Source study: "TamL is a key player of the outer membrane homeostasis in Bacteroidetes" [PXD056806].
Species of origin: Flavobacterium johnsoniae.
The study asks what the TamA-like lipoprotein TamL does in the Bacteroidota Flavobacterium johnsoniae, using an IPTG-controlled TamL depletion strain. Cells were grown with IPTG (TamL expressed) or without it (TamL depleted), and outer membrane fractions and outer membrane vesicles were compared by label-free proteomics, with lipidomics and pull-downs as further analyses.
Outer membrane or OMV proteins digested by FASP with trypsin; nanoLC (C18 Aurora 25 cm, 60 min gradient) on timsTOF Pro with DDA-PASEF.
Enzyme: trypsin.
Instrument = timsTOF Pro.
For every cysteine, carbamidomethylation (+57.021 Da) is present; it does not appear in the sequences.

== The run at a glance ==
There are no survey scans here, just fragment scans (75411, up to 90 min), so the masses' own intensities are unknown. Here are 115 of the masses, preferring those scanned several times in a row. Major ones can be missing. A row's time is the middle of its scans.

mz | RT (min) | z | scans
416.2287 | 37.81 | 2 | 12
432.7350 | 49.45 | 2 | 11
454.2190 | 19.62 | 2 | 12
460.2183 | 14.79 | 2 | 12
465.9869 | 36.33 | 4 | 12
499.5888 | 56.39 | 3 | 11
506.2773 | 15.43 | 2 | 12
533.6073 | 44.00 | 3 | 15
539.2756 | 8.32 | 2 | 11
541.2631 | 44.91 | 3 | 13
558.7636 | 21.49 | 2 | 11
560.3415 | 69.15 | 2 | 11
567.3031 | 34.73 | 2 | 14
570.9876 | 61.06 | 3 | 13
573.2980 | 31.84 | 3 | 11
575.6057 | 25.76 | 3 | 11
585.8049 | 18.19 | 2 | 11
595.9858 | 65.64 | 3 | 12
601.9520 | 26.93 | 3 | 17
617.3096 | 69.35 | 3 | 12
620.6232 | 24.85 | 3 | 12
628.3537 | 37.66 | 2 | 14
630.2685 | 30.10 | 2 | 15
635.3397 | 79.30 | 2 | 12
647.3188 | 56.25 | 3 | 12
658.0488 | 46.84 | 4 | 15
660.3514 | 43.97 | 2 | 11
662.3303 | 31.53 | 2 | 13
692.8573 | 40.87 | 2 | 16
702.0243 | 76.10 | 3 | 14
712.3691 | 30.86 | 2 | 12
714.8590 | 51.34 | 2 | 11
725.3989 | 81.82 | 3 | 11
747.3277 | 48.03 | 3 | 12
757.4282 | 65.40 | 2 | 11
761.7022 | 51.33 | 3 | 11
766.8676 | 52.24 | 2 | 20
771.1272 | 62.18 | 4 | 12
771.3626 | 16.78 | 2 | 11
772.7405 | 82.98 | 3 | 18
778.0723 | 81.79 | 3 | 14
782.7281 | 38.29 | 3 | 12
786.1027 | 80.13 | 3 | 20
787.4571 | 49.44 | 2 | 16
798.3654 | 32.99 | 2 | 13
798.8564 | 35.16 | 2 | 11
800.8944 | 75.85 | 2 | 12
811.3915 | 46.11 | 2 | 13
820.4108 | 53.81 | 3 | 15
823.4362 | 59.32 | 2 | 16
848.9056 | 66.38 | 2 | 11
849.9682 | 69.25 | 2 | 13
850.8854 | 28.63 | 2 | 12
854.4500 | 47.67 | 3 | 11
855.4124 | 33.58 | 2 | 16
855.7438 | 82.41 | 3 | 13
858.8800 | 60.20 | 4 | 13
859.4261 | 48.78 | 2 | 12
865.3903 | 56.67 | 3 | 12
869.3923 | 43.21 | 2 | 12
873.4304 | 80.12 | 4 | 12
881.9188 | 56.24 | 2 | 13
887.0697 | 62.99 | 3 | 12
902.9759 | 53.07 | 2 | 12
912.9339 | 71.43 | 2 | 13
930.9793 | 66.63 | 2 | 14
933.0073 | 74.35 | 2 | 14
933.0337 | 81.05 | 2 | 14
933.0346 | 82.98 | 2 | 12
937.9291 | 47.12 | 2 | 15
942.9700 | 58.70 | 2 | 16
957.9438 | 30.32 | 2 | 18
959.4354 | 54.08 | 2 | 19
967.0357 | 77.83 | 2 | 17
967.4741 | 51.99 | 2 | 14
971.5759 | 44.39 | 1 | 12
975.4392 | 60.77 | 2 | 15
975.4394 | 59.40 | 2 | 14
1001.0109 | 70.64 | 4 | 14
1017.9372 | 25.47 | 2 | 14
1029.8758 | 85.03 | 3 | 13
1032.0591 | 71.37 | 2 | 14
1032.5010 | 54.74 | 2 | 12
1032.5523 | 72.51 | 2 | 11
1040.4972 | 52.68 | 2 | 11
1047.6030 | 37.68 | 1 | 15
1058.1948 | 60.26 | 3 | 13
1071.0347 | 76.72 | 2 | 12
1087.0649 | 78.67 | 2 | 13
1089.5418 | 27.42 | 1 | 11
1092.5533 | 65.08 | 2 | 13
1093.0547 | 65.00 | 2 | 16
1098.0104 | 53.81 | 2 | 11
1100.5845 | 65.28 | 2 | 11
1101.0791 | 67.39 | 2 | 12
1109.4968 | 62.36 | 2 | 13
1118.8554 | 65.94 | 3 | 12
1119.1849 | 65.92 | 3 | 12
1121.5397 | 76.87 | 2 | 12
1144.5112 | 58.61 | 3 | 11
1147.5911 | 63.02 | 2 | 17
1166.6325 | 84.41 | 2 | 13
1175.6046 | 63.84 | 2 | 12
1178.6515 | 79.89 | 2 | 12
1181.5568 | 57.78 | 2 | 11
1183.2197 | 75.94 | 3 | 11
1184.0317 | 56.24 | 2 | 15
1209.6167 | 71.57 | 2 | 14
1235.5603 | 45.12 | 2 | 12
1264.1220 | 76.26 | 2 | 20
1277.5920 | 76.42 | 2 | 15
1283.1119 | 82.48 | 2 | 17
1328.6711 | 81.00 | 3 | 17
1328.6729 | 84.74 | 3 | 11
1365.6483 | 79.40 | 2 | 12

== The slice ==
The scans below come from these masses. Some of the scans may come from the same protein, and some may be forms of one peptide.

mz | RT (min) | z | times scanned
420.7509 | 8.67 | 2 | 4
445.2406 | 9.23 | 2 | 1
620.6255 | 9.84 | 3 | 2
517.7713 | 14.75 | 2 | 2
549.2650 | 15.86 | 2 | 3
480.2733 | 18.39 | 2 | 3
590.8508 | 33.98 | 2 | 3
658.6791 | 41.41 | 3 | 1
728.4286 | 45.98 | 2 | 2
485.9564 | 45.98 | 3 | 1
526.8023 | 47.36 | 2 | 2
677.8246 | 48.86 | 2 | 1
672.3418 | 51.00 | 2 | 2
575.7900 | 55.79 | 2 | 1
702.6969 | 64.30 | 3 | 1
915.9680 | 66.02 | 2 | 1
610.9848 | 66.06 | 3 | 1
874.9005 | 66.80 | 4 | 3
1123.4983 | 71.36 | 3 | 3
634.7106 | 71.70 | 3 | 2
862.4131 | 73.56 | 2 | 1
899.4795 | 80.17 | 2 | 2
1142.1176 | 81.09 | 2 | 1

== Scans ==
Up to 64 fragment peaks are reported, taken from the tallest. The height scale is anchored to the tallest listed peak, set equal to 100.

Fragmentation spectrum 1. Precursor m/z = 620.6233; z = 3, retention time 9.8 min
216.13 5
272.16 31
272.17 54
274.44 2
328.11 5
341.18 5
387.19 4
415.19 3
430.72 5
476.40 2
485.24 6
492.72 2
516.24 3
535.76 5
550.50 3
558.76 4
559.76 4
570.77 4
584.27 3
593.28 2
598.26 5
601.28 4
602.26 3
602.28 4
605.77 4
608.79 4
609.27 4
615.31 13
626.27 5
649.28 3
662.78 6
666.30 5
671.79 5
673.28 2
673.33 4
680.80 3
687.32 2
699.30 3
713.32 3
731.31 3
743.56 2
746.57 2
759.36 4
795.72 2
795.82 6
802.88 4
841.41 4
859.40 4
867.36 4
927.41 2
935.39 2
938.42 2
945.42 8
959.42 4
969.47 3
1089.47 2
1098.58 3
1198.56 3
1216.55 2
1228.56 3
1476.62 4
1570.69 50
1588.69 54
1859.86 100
Annotated peaks: 272.17: y2 +PR; 615.31: y5 +DID; 608.79: y10^2; 673.33: y11^2 +E; 731.31: b6; 558.76: b9^2 +KQE; 680.80: b11^2 +ED; 1588.69: b13 +ID; 492.72: y8-NH3^2; 1198.56: y10-H2O; 626.27: b5-H2O; 713.32: b6-H2O; 841.41: b7-H2O; 969.47: b8-H2O; 485.24: b8-H2O^2; 671.79: b11-H2O^2; 1570.69: b13-H2O; 1859.86: p; 216.13: internal SK; 387.19: internal KEE
Ranking: {"EQKEESKQEEDIDPR": "high"}

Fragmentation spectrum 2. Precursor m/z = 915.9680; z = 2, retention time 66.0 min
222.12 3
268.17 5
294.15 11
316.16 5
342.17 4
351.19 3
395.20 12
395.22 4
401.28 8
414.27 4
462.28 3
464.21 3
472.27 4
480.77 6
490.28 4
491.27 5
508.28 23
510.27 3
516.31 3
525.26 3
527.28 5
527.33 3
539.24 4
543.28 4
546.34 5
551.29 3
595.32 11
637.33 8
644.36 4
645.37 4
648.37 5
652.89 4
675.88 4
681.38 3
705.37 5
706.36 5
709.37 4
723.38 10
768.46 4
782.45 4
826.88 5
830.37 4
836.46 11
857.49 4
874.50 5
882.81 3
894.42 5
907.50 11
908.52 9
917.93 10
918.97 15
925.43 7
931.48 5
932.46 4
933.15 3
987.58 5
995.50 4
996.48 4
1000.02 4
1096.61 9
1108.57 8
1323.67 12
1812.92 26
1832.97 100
Annotated peaks: 637.33: y5; 995.50: y9; 1108.57: y10 +L; 1323.67: y12 +SQ; 294.15: b3 +GVH; 395.20: b4 +T; 508.28: b5 +L; 595.32: b6 +S; 723.38: b7 +Q; 836.46: b8 +L; 907.50: b9 +A; 490.28: b5-H2O; 705.37: b7-H2O; 706.36: b7-NH3
Ranking: {"GVHTLSQLATDAYEVAR": "high"}

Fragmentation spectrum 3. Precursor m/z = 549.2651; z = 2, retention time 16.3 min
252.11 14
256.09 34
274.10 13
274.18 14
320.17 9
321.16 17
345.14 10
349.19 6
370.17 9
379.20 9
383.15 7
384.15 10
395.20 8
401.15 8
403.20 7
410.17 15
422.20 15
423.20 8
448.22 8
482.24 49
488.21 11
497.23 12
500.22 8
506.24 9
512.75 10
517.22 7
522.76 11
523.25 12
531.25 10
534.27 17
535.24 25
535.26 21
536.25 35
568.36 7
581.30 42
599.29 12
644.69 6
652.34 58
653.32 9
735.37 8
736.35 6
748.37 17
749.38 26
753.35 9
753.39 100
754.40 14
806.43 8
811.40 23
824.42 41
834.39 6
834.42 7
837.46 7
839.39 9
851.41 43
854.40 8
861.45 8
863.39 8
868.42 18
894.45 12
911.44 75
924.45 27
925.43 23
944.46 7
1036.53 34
Annotated peaks: 482.24: y4; 581.30: y5 +V; 652.34: y6 +A; 753.39: y7 +T; 824.42: y8 +A; 911.44: y9 +S; 274.10: b3 +DAS; 345.14: b4 +A; 517.22: b6 +TA; 735.37: y7-H2O; 736.35: y7-NH3; 806.43: y8-H2O; 894.45: y9-NH3; 256.09: b3-H2O
Ranking: {"DASATAVYGSR": "high"}

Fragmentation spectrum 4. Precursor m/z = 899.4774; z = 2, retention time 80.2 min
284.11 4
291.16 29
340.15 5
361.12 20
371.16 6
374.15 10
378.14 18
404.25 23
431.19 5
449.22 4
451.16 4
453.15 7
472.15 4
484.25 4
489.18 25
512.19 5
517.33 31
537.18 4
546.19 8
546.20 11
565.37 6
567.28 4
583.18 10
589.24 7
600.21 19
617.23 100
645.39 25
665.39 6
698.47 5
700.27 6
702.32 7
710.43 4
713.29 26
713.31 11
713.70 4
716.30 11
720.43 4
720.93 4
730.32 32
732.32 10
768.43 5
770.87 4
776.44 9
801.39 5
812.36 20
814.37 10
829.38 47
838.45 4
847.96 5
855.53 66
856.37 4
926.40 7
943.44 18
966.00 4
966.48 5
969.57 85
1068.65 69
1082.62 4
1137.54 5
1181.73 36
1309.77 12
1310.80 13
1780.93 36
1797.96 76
Annotated peaks: 291.16: y3 +SGK; 404.25: y4 +I; 517.33: y5 +L; 645.39: y6 +Q; 855.53: y8 +PL; 969.57: y9 +N; 1068.65: y10 +V; 1181.73: y11 +I; 1309.77: y13 +GA; 776.44: y15^2 +NQ; 361.12: b3 +DMN; 489.18: b4 +Q; 546.20: b5 +G; 617.23: b6 +A; 730.32: b7 +I; 829.38: b8 +V; 943.44: b9 +N; 710.43: y14-H2O^2; 472.15: b4-NH3; 600.21: b6-NH3; 713.29: b7-NH3; 812.36: b8-NH3; 926.40: b9-NH3; 589.24: a6; 702.32: a7; 801.39: a8; 1797.96: p; 371.16: internal NQGA; 374.15: internal MNQ; 565.37: internal PLQLI
Ranking: {"DMNQGAIVNPLQLISGK": "high"}

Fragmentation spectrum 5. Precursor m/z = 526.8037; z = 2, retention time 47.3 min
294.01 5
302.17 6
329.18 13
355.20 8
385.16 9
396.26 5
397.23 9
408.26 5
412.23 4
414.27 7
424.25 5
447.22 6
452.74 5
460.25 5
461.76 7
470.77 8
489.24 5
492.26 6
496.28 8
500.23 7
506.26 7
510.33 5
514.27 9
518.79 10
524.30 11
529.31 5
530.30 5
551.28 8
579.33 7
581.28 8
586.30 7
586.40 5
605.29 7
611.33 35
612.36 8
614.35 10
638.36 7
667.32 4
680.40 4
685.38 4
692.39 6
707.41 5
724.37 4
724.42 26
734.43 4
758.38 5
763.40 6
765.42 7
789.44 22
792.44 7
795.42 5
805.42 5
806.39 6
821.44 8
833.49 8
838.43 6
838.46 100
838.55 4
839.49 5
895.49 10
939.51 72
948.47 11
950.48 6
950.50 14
Annotated peaks: 524.30: y4; 611.33: y5 +S; 724.42: y6 +L; 838.46: y7 +N; 939.51: y8 +T; 329.18: b3 +LTN; 529.31: b5 +LS; 707.41: y6-NH3; 821.44: y7-NH3; 424.25: b4-H2O; 302.17: internal SLT
Ranking: {"LTNLSLTYK": "high"}

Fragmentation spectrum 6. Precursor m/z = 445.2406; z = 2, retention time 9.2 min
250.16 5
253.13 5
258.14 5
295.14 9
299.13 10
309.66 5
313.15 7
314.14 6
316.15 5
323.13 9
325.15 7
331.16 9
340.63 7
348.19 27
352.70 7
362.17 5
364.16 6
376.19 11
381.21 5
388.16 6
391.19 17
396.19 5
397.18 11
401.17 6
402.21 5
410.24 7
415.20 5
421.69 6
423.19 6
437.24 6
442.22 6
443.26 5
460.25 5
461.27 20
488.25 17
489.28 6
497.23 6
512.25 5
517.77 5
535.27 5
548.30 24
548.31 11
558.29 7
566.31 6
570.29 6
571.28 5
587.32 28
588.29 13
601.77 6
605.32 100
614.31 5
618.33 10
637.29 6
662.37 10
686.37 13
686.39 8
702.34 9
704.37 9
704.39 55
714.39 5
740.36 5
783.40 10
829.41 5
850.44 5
Annotated peaks: 348.19: y3 +SNK; 461.27: y4 +I; 548.30: y5 +S; 605.32: y6 +G; 704.39: y7 +V; 352.70: y7^2; 331.16: y3-NH3; 443.26: y4-H2O; 587.32: y6-H2O; 588.29: y6-NH3; 686.39: y7-H2O; 325.15: b4-NH3; 258.14: internal GSI
Ranking: {"ANVGSISNK": "high"}

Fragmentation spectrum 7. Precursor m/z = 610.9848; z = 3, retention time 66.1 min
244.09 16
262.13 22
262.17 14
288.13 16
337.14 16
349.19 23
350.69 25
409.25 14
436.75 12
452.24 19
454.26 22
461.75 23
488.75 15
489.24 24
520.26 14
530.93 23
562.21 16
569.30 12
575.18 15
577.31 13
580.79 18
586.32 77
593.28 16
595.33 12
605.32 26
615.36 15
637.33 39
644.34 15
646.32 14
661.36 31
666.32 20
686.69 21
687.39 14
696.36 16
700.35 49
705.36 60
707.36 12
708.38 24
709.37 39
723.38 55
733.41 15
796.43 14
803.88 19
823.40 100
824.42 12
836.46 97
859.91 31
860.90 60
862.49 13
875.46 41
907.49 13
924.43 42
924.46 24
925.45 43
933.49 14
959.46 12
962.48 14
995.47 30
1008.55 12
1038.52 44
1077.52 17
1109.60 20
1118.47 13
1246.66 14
The same neutral mass as scan 2, in a different charge state and at about the same time. Shared peaks include that scan's b6, b7, b8, b9 and y5.
Annotated peaks: 637.33: y5; 708.38: y6 +A; 823.40: y7 +D; 924.43: y8 +T; 995.47: y9 +A; 595.33: b6; 723.38: b7 +Q; 836.46: b8 +L; 907.49: b9 +A; 454.26: b9^2; 1008.55: b10 +T; 489.24: y9-H2O^2; 577.31: b6-H2O; 705.36: b7-H2O; 605.32: p-NH3^3
Ranking: {"GVHTLSQLATDAYEVAR": "fairly high"}

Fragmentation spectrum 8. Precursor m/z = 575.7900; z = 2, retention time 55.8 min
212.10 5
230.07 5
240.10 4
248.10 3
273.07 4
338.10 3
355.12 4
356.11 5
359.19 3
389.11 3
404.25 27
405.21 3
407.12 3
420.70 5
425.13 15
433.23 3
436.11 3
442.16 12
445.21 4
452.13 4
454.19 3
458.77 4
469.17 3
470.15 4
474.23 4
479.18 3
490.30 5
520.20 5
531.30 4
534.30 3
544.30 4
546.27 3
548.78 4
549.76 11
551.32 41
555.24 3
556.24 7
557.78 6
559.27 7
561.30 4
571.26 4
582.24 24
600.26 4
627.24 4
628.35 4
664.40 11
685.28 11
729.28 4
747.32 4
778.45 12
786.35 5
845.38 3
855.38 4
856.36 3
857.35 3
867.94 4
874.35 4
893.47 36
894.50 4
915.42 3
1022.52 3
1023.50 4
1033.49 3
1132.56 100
Annotated peaks: 404.25: y4; 551.32: y5 +F; 664.40: y6 +L; 778.45: y7 +N; 893.47: y8 +D; 1022.52: y9 +E; 600.26: b5; 747.32: b6 +F; 534.30: y5-NH3; 240.10: b2-H2O; 355.12: b3-H2O; 356.11: b3-NH3; 469.17: b4-H2O; 470.15: b4-NH3; 786.35: b7-H2O; 874.35: b8-NH3; 405.21: internal LFGS
Ranking: {"QEDNLFGSLK": "high"}

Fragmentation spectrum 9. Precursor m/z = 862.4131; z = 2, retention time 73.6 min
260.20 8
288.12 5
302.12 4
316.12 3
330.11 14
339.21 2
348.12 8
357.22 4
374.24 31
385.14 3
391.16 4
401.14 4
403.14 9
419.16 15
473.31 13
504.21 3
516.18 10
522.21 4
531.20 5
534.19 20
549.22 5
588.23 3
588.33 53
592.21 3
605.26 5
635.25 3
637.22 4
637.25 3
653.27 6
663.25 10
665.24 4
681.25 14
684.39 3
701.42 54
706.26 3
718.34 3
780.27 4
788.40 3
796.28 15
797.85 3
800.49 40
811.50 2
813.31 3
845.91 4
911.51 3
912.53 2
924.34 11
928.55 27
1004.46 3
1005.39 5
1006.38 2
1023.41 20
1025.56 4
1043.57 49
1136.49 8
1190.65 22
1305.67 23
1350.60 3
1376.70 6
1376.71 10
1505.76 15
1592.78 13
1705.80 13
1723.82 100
Annotated peaks: 260.20: y2 +LK; 374.24: y3 +N; 473.31: y4 +V; 588.33: y5 +D; 701.42: y6 +I; 800.49: y7 +V; 928.55: y8 +Q; 1043.57: y9 +D; 1190.65: y10 +F; 1305.67: y11 +D; 1376.71: y12 +A; 1505.76: y13 +E; 1592.78: y14 +S; 348.12: b3 +MSE; 419.16: b4 +A; 534.19: b5 +D; 681.25: b6 +F; 796.28: b7 +D; 924.34: b8 +Q; 1023.41: b9 +V; 1136.49: b10 +I; 1350.60: b12 +DV; 357.22: y3-NH3; 684.39: y6-NH3; 911.51: y8-NH3; 1025.56: y9-H2O; 330.11: b3-H2O; 401.14: b4-H2O; 516.18: b5-H2O; 663.25: b6-H2O; 1005.39: b9-H2O; 1006.38: b9-NH3; 1723.82: p; 288.12: internal SEA; 316.12: internal EAD; 391.16: internal FDQ
Ranking: {"MSEADFDQVIDVNLK": "high"}

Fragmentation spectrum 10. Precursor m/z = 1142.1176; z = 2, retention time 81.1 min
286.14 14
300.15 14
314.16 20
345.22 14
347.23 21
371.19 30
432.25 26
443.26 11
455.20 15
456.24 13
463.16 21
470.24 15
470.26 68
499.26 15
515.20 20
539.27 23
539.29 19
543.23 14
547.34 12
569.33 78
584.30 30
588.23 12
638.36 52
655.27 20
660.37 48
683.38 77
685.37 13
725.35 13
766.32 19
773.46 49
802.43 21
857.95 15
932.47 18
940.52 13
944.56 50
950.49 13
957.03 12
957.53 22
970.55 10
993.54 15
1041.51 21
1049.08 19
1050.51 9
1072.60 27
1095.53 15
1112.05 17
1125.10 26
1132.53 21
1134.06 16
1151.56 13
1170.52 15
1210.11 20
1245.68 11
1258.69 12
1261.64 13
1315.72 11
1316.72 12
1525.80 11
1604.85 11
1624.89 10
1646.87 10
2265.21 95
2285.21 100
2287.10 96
Annotated peaks: 345.22: y3 +GLR; 432.25: y4 +S; 660.37: y6 +DL; 773.46: y7 +L; 1072.60: y10 +EGI; 1258.69: y12 +SV; 1315.72: y13 +G; 857.95: y17^2; 957.03: y19^2 +VV; 1049.08: y21^2 +IA; 300.15: b3 +DAI; 371.19: b4 +A; 470.26: b5 +V; 569.33: b6 +V; 683.38: b7 +N; 950.49: b10-H2O; 1095.53: b12-NH3; 957.53: y19^2+i; 1316.72: y13+i
Ranking: {"DAIAVVNPTSGSVEGILDLSGLR": "high"}

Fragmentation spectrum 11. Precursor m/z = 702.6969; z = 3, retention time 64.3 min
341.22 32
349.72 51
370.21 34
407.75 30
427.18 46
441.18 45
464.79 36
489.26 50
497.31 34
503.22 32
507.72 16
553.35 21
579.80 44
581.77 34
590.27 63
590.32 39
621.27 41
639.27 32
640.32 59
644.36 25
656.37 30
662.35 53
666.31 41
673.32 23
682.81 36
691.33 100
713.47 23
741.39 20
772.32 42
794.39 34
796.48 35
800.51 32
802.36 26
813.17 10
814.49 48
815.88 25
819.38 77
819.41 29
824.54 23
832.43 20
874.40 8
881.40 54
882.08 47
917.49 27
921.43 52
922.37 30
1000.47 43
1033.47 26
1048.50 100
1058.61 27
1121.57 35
Annotated peaks: 489.26: y4; 691.33: y6 +DS; 819.38: y7 +Q; 1048.50: y9 +QT; 590.27: y10^2 +M; 814.49: b8; 407.75: b8^2; 1058.61: b10 +IM; 644.36: b12^2 +QT; 673.32: y6-H2O; 802.36: y7-NH3; 581.77: y10-NH3^2; 796.48: b8-H2O
Ranking: {"VAFKPVATIMQTQDSLDNK": "fairly high"}

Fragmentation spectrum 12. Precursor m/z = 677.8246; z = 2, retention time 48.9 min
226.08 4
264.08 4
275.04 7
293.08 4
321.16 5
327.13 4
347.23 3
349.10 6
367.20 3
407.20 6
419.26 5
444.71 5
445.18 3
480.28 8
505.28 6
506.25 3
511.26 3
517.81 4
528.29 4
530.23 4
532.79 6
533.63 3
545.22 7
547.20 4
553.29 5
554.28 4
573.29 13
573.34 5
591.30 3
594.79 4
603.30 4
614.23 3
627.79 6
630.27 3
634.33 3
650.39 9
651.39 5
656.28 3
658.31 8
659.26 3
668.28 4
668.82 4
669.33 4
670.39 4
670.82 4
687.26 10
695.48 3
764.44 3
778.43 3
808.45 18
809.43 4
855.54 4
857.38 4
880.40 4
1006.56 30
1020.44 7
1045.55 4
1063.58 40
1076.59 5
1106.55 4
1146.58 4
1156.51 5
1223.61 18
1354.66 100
Annotated peaks: 367.20: y3 +YGK; 480.28: y4 +L; 650.39: y6 +GI; 808.45: y8 +GT; 1006.56: y10 +PT; 1063.58: y11 +G; 1223.61: y12 +C; 349.10: b3 +MCG; 547.20: b5 +PT; 1045.55: y11-H2O; 603.30: y12-H2O^2; 687.26: b7-H2O; 857.38: b9-H2O; 264.08: a2; 668.82: p-H2O^2; 669.33: p-NH3^2
Ranking: {"MCGPTGTGILYGK": "high"}

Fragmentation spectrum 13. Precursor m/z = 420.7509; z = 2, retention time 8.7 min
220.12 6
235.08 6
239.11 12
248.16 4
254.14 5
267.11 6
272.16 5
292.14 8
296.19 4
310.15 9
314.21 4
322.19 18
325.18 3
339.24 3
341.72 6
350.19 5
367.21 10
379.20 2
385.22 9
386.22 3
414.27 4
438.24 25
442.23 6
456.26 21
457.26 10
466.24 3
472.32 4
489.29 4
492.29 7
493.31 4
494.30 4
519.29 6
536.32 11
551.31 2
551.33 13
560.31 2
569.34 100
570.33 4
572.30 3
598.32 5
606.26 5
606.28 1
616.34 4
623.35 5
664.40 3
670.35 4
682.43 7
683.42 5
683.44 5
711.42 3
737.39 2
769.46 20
Annotated peaks: 248.16: y2 +TK; 385.22: y3 +H; 456.26: y4 +A; 569.34: y5 +I; 682.43: y6 +I; 341.72: y6^2; 769.46: y7 +S; 272.16: b3 +ASI; 367.21: y3-H2O; 438.24: y4-H2O; 220.12: y4-NH3^2; 551.33: y5-H2O; 239.11: internal HT; 314.21: internal SII; 322.19: internal IAH
Ranking: {"ASIIAHTK": "high"}

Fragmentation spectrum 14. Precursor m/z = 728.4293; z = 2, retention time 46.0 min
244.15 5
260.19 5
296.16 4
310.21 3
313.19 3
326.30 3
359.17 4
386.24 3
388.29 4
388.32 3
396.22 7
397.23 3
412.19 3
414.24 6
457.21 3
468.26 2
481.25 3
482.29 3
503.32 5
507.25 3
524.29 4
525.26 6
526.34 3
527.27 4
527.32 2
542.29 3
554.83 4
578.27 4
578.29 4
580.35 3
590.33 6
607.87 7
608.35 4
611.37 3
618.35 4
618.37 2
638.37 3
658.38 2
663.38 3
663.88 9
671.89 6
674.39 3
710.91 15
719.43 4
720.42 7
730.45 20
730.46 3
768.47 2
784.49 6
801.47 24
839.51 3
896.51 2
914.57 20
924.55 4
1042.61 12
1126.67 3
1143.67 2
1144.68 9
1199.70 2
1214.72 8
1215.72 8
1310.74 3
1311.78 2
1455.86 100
Annotated peaks: 388.29: y3 +KLK; 503.32: y4 +D; 730.45: y6 +LN; 801.47: y7 +A; 914.57: y8 +L; 1042.61: y9 +Q; 1143.67: y10 +T; 1214.72: y11 +A; 607.87: y11^2; 671.89: y12^2 +Q; 313.19: b3 +IQA; 414.24: b4 +T; 542.29: b5 +Q; 839.51: b8 +LAL; 663.38: y12-NH3^2; 296.16: b3-NH3; 396.22: b4-H2O; 524.29: b5-H2O; 525.26: b5-NH3; 590.33: b11-NH3^2; 719.43: p-H2O^2; 1455.86: p; 1215.72: y11+i
Ranking: {"IQATQLALNDKLK": "high"}

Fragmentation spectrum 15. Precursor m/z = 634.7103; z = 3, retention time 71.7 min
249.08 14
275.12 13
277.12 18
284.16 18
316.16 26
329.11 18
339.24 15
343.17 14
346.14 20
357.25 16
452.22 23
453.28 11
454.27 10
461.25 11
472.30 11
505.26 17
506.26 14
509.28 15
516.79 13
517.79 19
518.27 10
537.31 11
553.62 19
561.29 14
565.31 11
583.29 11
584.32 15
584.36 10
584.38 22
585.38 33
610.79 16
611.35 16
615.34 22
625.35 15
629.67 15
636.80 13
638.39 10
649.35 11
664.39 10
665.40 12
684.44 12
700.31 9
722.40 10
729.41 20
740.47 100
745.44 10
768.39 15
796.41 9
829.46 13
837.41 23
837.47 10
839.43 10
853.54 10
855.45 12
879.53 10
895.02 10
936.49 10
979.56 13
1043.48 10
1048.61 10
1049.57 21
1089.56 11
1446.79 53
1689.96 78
Annotated peaks: 357.25: y3 +PIK; 584.38: y5 +IN; 740.47: y7 +GV; 853.54: y8 +L; 1689.96: y16; 895.02: y17^2 +V; 664.39: b6; 1049.57: b10; 339.24: y3-H2O; 453.28: y4-H2O; 454.27: y4-NH3; 452.22: internal TVNH
Ranking: {"IVTVNHISNALGVINPIK": "fairly high"}

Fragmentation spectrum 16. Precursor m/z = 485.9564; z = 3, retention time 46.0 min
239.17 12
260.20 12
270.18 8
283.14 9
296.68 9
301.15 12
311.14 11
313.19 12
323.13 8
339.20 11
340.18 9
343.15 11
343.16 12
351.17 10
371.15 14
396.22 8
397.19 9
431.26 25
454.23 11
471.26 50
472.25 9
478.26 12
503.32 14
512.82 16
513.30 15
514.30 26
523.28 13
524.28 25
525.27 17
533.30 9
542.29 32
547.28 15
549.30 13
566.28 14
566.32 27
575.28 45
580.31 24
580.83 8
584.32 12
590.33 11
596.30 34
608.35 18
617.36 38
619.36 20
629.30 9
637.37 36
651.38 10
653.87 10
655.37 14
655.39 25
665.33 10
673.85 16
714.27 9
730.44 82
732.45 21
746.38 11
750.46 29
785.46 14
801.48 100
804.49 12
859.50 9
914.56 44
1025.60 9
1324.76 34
Same neutral mass as scan 14, in a different charge state and at about the same time. The peaks in common include scan 14's b3, b5, y4, y6, y7 and y8.
Annotated peaks: 260.20: y2 +LK; 503.32: y4 +DK; 617.36: y5 +N; 730.44: y6 +L; 801.48: y7 +A; 914.56: y8 +L; 313.19: b3 +IQA; 542.29: b5 +TQ; 655.37: b6 +L; 1025.60: y9-NH3; 512.82: y9-H2O^2; 513.30: y9-NH3^2; 1324.76: y12-H2O; 396.22: b4-H2O; 524.28: b5-H2O; 525.27: b5-NH3; 637.37: b6-H2O; 590.33: b11-NH3^2; 514.30: a5; 301.15: internal QAT; 471.26: internal LNDK
Ranking: {"IQATQLALNDKLK": "high"}

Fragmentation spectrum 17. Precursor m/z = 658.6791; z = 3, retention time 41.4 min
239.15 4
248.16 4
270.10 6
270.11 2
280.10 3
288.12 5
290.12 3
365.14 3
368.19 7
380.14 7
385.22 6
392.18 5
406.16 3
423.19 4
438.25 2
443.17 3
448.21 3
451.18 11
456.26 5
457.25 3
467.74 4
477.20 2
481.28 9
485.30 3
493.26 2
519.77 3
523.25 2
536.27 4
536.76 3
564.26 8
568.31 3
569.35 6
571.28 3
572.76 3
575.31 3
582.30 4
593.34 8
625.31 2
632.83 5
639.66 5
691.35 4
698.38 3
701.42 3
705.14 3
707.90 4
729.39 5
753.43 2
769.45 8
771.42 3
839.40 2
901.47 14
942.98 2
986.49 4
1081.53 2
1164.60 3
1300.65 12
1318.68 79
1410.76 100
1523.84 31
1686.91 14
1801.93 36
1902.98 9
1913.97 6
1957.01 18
Compared with scan 13, the neutral mass is about 1133.53 Da heavier. Shared peaks include scan 13's y2, y3, y4, y5 and y7.
Annotated peaks: 248.16: y2 +TK; 385.22: y3 +H; 456.26: y4 +A; 569.35: y5 +I; 769.45: y7 +SI; 1410.76: y13; 1523.84: y14 +I; 1686.91: y15 +Y; 1801.93: y16 +D; 901.47: y16^2; 1902.98: y17 +T; 288.12: b3 +ATD; 451.18: b4 +Y; 564.26: b5 +I; 368.19: y3-NH3; 438.25: y4-H2O; 753.43: y14-H2O^2; 942.98: y17-H2O^2; 270.11: b3-H2O; 423.19: a4; 536.27: a5; 392.18: internal DYI; 443.17: internal PESE
Ranking: {"ATDYIPESEKASIIAHTK": "high"}

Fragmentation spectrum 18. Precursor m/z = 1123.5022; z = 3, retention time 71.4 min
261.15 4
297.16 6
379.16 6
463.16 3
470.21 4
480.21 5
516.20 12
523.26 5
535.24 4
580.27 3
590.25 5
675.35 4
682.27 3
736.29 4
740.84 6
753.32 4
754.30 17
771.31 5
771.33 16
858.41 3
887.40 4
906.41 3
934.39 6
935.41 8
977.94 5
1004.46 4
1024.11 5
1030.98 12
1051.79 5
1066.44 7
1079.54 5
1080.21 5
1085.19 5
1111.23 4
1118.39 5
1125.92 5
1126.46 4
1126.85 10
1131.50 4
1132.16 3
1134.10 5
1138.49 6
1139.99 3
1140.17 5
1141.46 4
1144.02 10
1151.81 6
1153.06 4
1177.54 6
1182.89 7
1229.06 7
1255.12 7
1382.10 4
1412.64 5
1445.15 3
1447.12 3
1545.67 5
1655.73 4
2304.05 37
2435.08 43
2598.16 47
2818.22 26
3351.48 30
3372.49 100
Annotated peaks: 2304.05: y21; 2435.08: y22 +M; 2598.16: y23 +Y; 2818.22: y25 +GY; 1445.15: y26^2 +A; 379.16: b3 +TNY; 480.21: b4 +T; 771.33: b7 +AGY; 934.39: b8 +Y; 1144.02: y21-NH3^2; 590.25: b6-H2O; 753.32: b7-H2O; 754.30: b7-NH3; 1545.67: b28-H2O^2
Ranking: {"TNYTAGYYMPAESTDFNAVEQHGFANIDNK": "low"}

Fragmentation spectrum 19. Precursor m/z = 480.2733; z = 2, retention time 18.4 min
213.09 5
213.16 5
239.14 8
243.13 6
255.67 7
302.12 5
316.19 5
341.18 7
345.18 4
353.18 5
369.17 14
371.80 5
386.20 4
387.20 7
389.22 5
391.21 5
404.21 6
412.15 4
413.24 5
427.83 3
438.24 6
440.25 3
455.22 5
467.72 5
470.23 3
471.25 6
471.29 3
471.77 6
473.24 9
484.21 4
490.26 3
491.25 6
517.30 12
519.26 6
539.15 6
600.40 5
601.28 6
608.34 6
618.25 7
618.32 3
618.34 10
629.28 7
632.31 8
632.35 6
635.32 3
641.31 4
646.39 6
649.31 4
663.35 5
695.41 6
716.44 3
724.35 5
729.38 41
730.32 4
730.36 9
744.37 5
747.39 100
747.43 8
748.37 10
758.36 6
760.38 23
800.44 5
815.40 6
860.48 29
Annotated peaks: 404.21: y3 +EQK; 517.30: y4 +I; 618.34: y5 +T; 747.39: y6 +E; 860.48: y7 +I; 213.16: b2 +VI; 729.38: y6-H2O; 730.36: y6-NH3; 243.13: internal IE
Ranking: {"VIETIEQK": "high"}

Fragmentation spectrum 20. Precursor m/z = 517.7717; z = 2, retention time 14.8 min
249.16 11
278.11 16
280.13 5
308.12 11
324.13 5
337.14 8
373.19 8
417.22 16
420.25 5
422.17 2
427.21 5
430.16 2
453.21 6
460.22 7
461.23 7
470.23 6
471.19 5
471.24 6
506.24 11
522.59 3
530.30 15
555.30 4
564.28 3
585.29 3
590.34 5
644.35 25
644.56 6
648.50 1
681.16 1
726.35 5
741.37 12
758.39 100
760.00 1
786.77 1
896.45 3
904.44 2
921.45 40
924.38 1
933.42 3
Annotated peaks: 417.22: y3 +NQR; 530.30: y4 +L; 644.35: y5 +N; 758.39: y6 +N; 921.45: y7 +Y; 461.23: y7^2; 741.37: y6-NH3; 904.44: y7-NH3; 373.19: b3-H2O; 249.16: a2; 278.11: internal YN; 470.23: internal NLNQ
Ranking: {"IYNNLNQR": "high"}

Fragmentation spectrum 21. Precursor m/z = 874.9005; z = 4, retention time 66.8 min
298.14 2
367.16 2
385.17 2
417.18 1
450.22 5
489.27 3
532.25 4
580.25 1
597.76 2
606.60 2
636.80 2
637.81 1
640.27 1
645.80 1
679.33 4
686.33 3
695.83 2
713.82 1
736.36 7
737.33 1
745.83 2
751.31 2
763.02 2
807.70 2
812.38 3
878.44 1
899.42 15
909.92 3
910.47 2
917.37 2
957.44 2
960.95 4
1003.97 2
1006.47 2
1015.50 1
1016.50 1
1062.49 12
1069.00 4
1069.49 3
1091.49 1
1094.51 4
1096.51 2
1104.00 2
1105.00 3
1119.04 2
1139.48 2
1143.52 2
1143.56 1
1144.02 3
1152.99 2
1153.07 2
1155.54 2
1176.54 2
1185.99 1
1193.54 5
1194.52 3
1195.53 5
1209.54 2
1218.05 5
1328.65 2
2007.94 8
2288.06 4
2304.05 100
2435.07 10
Annotated peaks: 489.27: y4; 878.44: y8; 1015.50: y9 +H; 1143.56: y10 +Q; 636.80: y11^2 +E; 686.33: y12^2 +V; 909.92: y16^2; 1003.97: y18^2 +ST; 1104.00: y20^2 +AE; 2304.05: y21 +P; 2435.07: y22 +M; 1218.05: y22^2; 812.38: y22^3; 679.33: b6; 736.36: b7 +G; 899.42: b8 +Y; 450.22: b8^2; 1062.49: b9 +Y; 1193.54: b10 +M; 645.80: b11^2 +P; 745.83: b13^2 +AE; 1143.52: y21-H2O^2; 1144.02: y21-NH3^2; 1209.54: y22-NH3^2; 737.33: b13-NH3^2; 385.17: internal PAES; 1016.50: y9+i
Ranking: {"KTNYTAGYYMPAESTDFNAVEQHGFANIDNK": "fairly high"}

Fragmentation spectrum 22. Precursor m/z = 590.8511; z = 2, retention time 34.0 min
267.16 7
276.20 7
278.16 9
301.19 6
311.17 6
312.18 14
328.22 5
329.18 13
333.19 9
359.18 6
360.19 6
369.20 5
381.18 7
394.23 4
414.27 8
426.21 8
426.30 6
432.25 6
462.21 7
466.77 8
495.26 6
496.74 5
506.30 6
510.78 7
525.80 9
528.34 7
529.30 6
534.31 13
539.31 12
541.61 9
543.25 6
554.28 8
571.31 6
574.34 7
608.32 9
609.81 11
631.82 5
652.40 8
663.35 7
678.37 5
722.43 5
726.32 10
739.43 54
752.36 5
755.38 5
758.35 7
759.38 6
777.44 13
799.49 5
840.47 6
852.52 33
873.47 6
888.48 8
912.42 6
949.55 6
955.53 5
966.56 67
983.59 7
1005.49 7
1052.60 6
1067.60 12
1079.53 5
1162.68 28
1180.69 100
Relative to scan 5, the neutral mass is about 128.09 Da heavier. The peaks in common include scan 5's b3 and b5. Moved by the same mass: that scan's y4 to 652.40 (y5 here), y5 to 739.43 (y6 here), y6 to 852.52 (y7 here), y7 to 966.56 (y8 here), y8 to 1067.60 (y9 here).
Annotated peaks: 539.31: y4; 652.40: y5 +L; 739.43: y6 +S; 852.52: y7 +L; 966.56: y8 +N; 1067.60: y9 +T; 534.31: y9^2; 329.18: b3 +LTN; 529.30: b5 +LS; 949.55: y8-NH3; 525.80: y9-NH3^2; 311.17: b3-H2O; 888.48: b8-H2O; 301.19: a3; 1180.69: p; 506.30: internal LTYK
Ranking: {"LTNLSLTYKK": "high"}

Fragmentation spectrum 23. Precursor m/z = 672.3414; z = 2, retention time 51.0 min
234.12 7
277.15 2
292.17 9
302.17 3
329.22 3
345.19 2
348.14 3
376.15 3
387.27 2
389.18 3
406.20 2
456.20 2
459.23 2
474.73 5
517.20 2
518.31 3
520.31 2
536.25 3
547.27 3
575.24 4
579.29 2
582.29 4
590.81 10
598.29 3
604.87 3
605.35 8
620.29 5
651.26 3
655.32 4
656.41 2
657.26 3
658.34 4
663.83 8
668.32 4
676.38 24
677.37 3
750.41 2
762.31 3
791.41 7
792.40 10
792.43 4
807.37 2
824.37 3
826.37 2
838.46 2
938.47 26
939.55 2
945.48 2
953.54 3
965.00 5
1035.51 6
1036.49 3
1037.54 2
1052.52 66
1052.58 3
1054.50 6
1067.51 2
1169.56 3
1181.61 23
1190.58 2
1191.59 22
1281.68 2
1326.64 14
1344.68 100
Annotated peaks: 387.27: y3 +LVR; 518.31: y4 +M; 605.35: y5 +S; 676.38: y6 +A; 791.41: y7 +D; 938.47: y8 +F; 1052.52: y9 +N; 590.81: y10^2 +K; 292.17: b2 +YK; 406.20: b3 +N; 826.37: b7; 1169.56: b10 +MLV; 1035.51: y9-NH3; 389.18: b3-NH3; 536.25: b4-NH3; 651.26: b5-NH3; 663.83: p-NH3^2
Ranking: {"YKNFDASMLVR": "high"}

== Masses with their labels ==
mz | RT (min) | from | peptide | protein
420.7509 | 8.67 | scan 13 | ASIIAHTK | Blue (Type 1) copper domain protein (A5FH82)
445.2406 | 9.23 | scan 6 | ANVGSISNK | SusC-like TonB-dependent receptor (A5FKM4)
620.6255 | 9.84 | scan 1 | EQKEESKQEEDIDPR | Uncharacterized metal-binding protein YceD, DUF177 family (A0A1M5TIU1)
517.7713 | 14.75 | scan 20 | IYNNLNQR | SusC-like TonB-dependent receptor (A5FKM4)
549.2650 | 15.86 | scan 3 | DASATAVYGSR | SusC-like TonB-dependent receptor (A5FKM4)
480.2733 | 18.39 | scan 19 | VIETIEQK | SusC-like TonB-dependent receptor (A5FKM4)
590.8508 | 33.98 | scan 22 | LTNLSLTYKK | SusC-like TonB-dependent receptor (A5FKM4)
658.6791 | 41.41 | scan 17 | ATDYIPESEKASIIAHTK | Blue (Type 1) copper domain protein (A5FH82)
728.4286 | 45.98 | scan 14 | IQATQLALNDKLK | SusC-like TonB-dependent receptor (A5FKM4)
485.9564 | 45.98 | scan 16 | IQATQLALNDKLK | SusC-like TonB-dependent receptor (A5FKM4)
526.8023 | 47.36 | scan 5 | LTNLSLTYK | SusC-like TonB-dependent receptor (A5FKM4)
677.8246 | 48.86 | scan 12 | MCGPTGTGILYGK | Cysteine desulfurase (A0A1M5H9R7)
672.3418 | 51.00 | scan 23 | YKNFDASMLVR | SusC-like TonB-dependent receptor (A5FKM4)
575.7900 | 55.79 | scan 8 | QEDNLFGSLK | SusC-like TonB-dependent receptor (A5FKM4)
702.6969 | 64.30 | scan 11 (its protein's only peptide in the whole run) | VAFKPVATIMQTQDSLDNK | aroC (rests on one peptide)
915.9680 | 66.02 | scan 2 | GVHTLSQLATDAYEVAR | Cysteine desulfurase (A0A1M5H9R7)
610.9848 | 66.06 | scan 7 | GVHTLSQLATDAYEVAR | Cysteine desulfurase (A0A1M5H9R7)
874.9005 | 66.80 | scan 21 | KTNYTAGYYMPAESTDFNAVEQHGFANIDNK | SusC-like TonB-dependent receptor (A5FKM4)
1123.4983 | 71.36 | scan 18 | TNYTAGYYMPAESTDFNAVEQHGFANIDNK (uncertain) | SusC-like TonB-dependent receptor (A5FKM4), if the peptide is right
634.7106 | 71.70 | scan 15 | IVTVNHISNALGVINPIK | Cysteine desulfurase (A0A1M5H9R7)
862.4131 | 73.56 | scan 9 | MSEADFDQVIDVNLK | 3-oxoacyl-[acyl-carrier-protein] reductase (A0A1M5SSH6)
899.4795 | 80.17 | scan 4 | DMNQGAIVNPLQLISGK | SusC-like TonB-dependent receptor (A5FKM4)
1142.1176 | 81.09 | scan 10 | DAIAVVNPTSGSVEGILDLSGLR | Glutamine cyclotransferase (A5FB48)

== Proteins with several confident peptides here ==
- Scans 2, 7, 12 and 15: 3 peptides of Cysteine desulfurase (SAMN05444388_101764, A0A1M5H9R7). These scans cover residues 56-72, 165-182 and 225-237 of its 404 residues.
- Scans 3, 4, 5, 6, 8, 14, 16, 19, 20, 21, 22 and 23: 11 peptides of SusC-like TonB-dependent receptor (Fjoh_1213, A5FKM4). These scans cover residues 58-65, 235-251, 314-324, 439-451, 523-532, 551-581, 587-596, 823-831, 951-961 and 968-975 of its 1090 residues. Scan 18 may belong here too.
- Scans 13 and 17: 2 peptides of Blue (Type 1) copper domain protein (Fjoh_2412, A5FH82). These scans cover residues 116-133 of its 173 residues.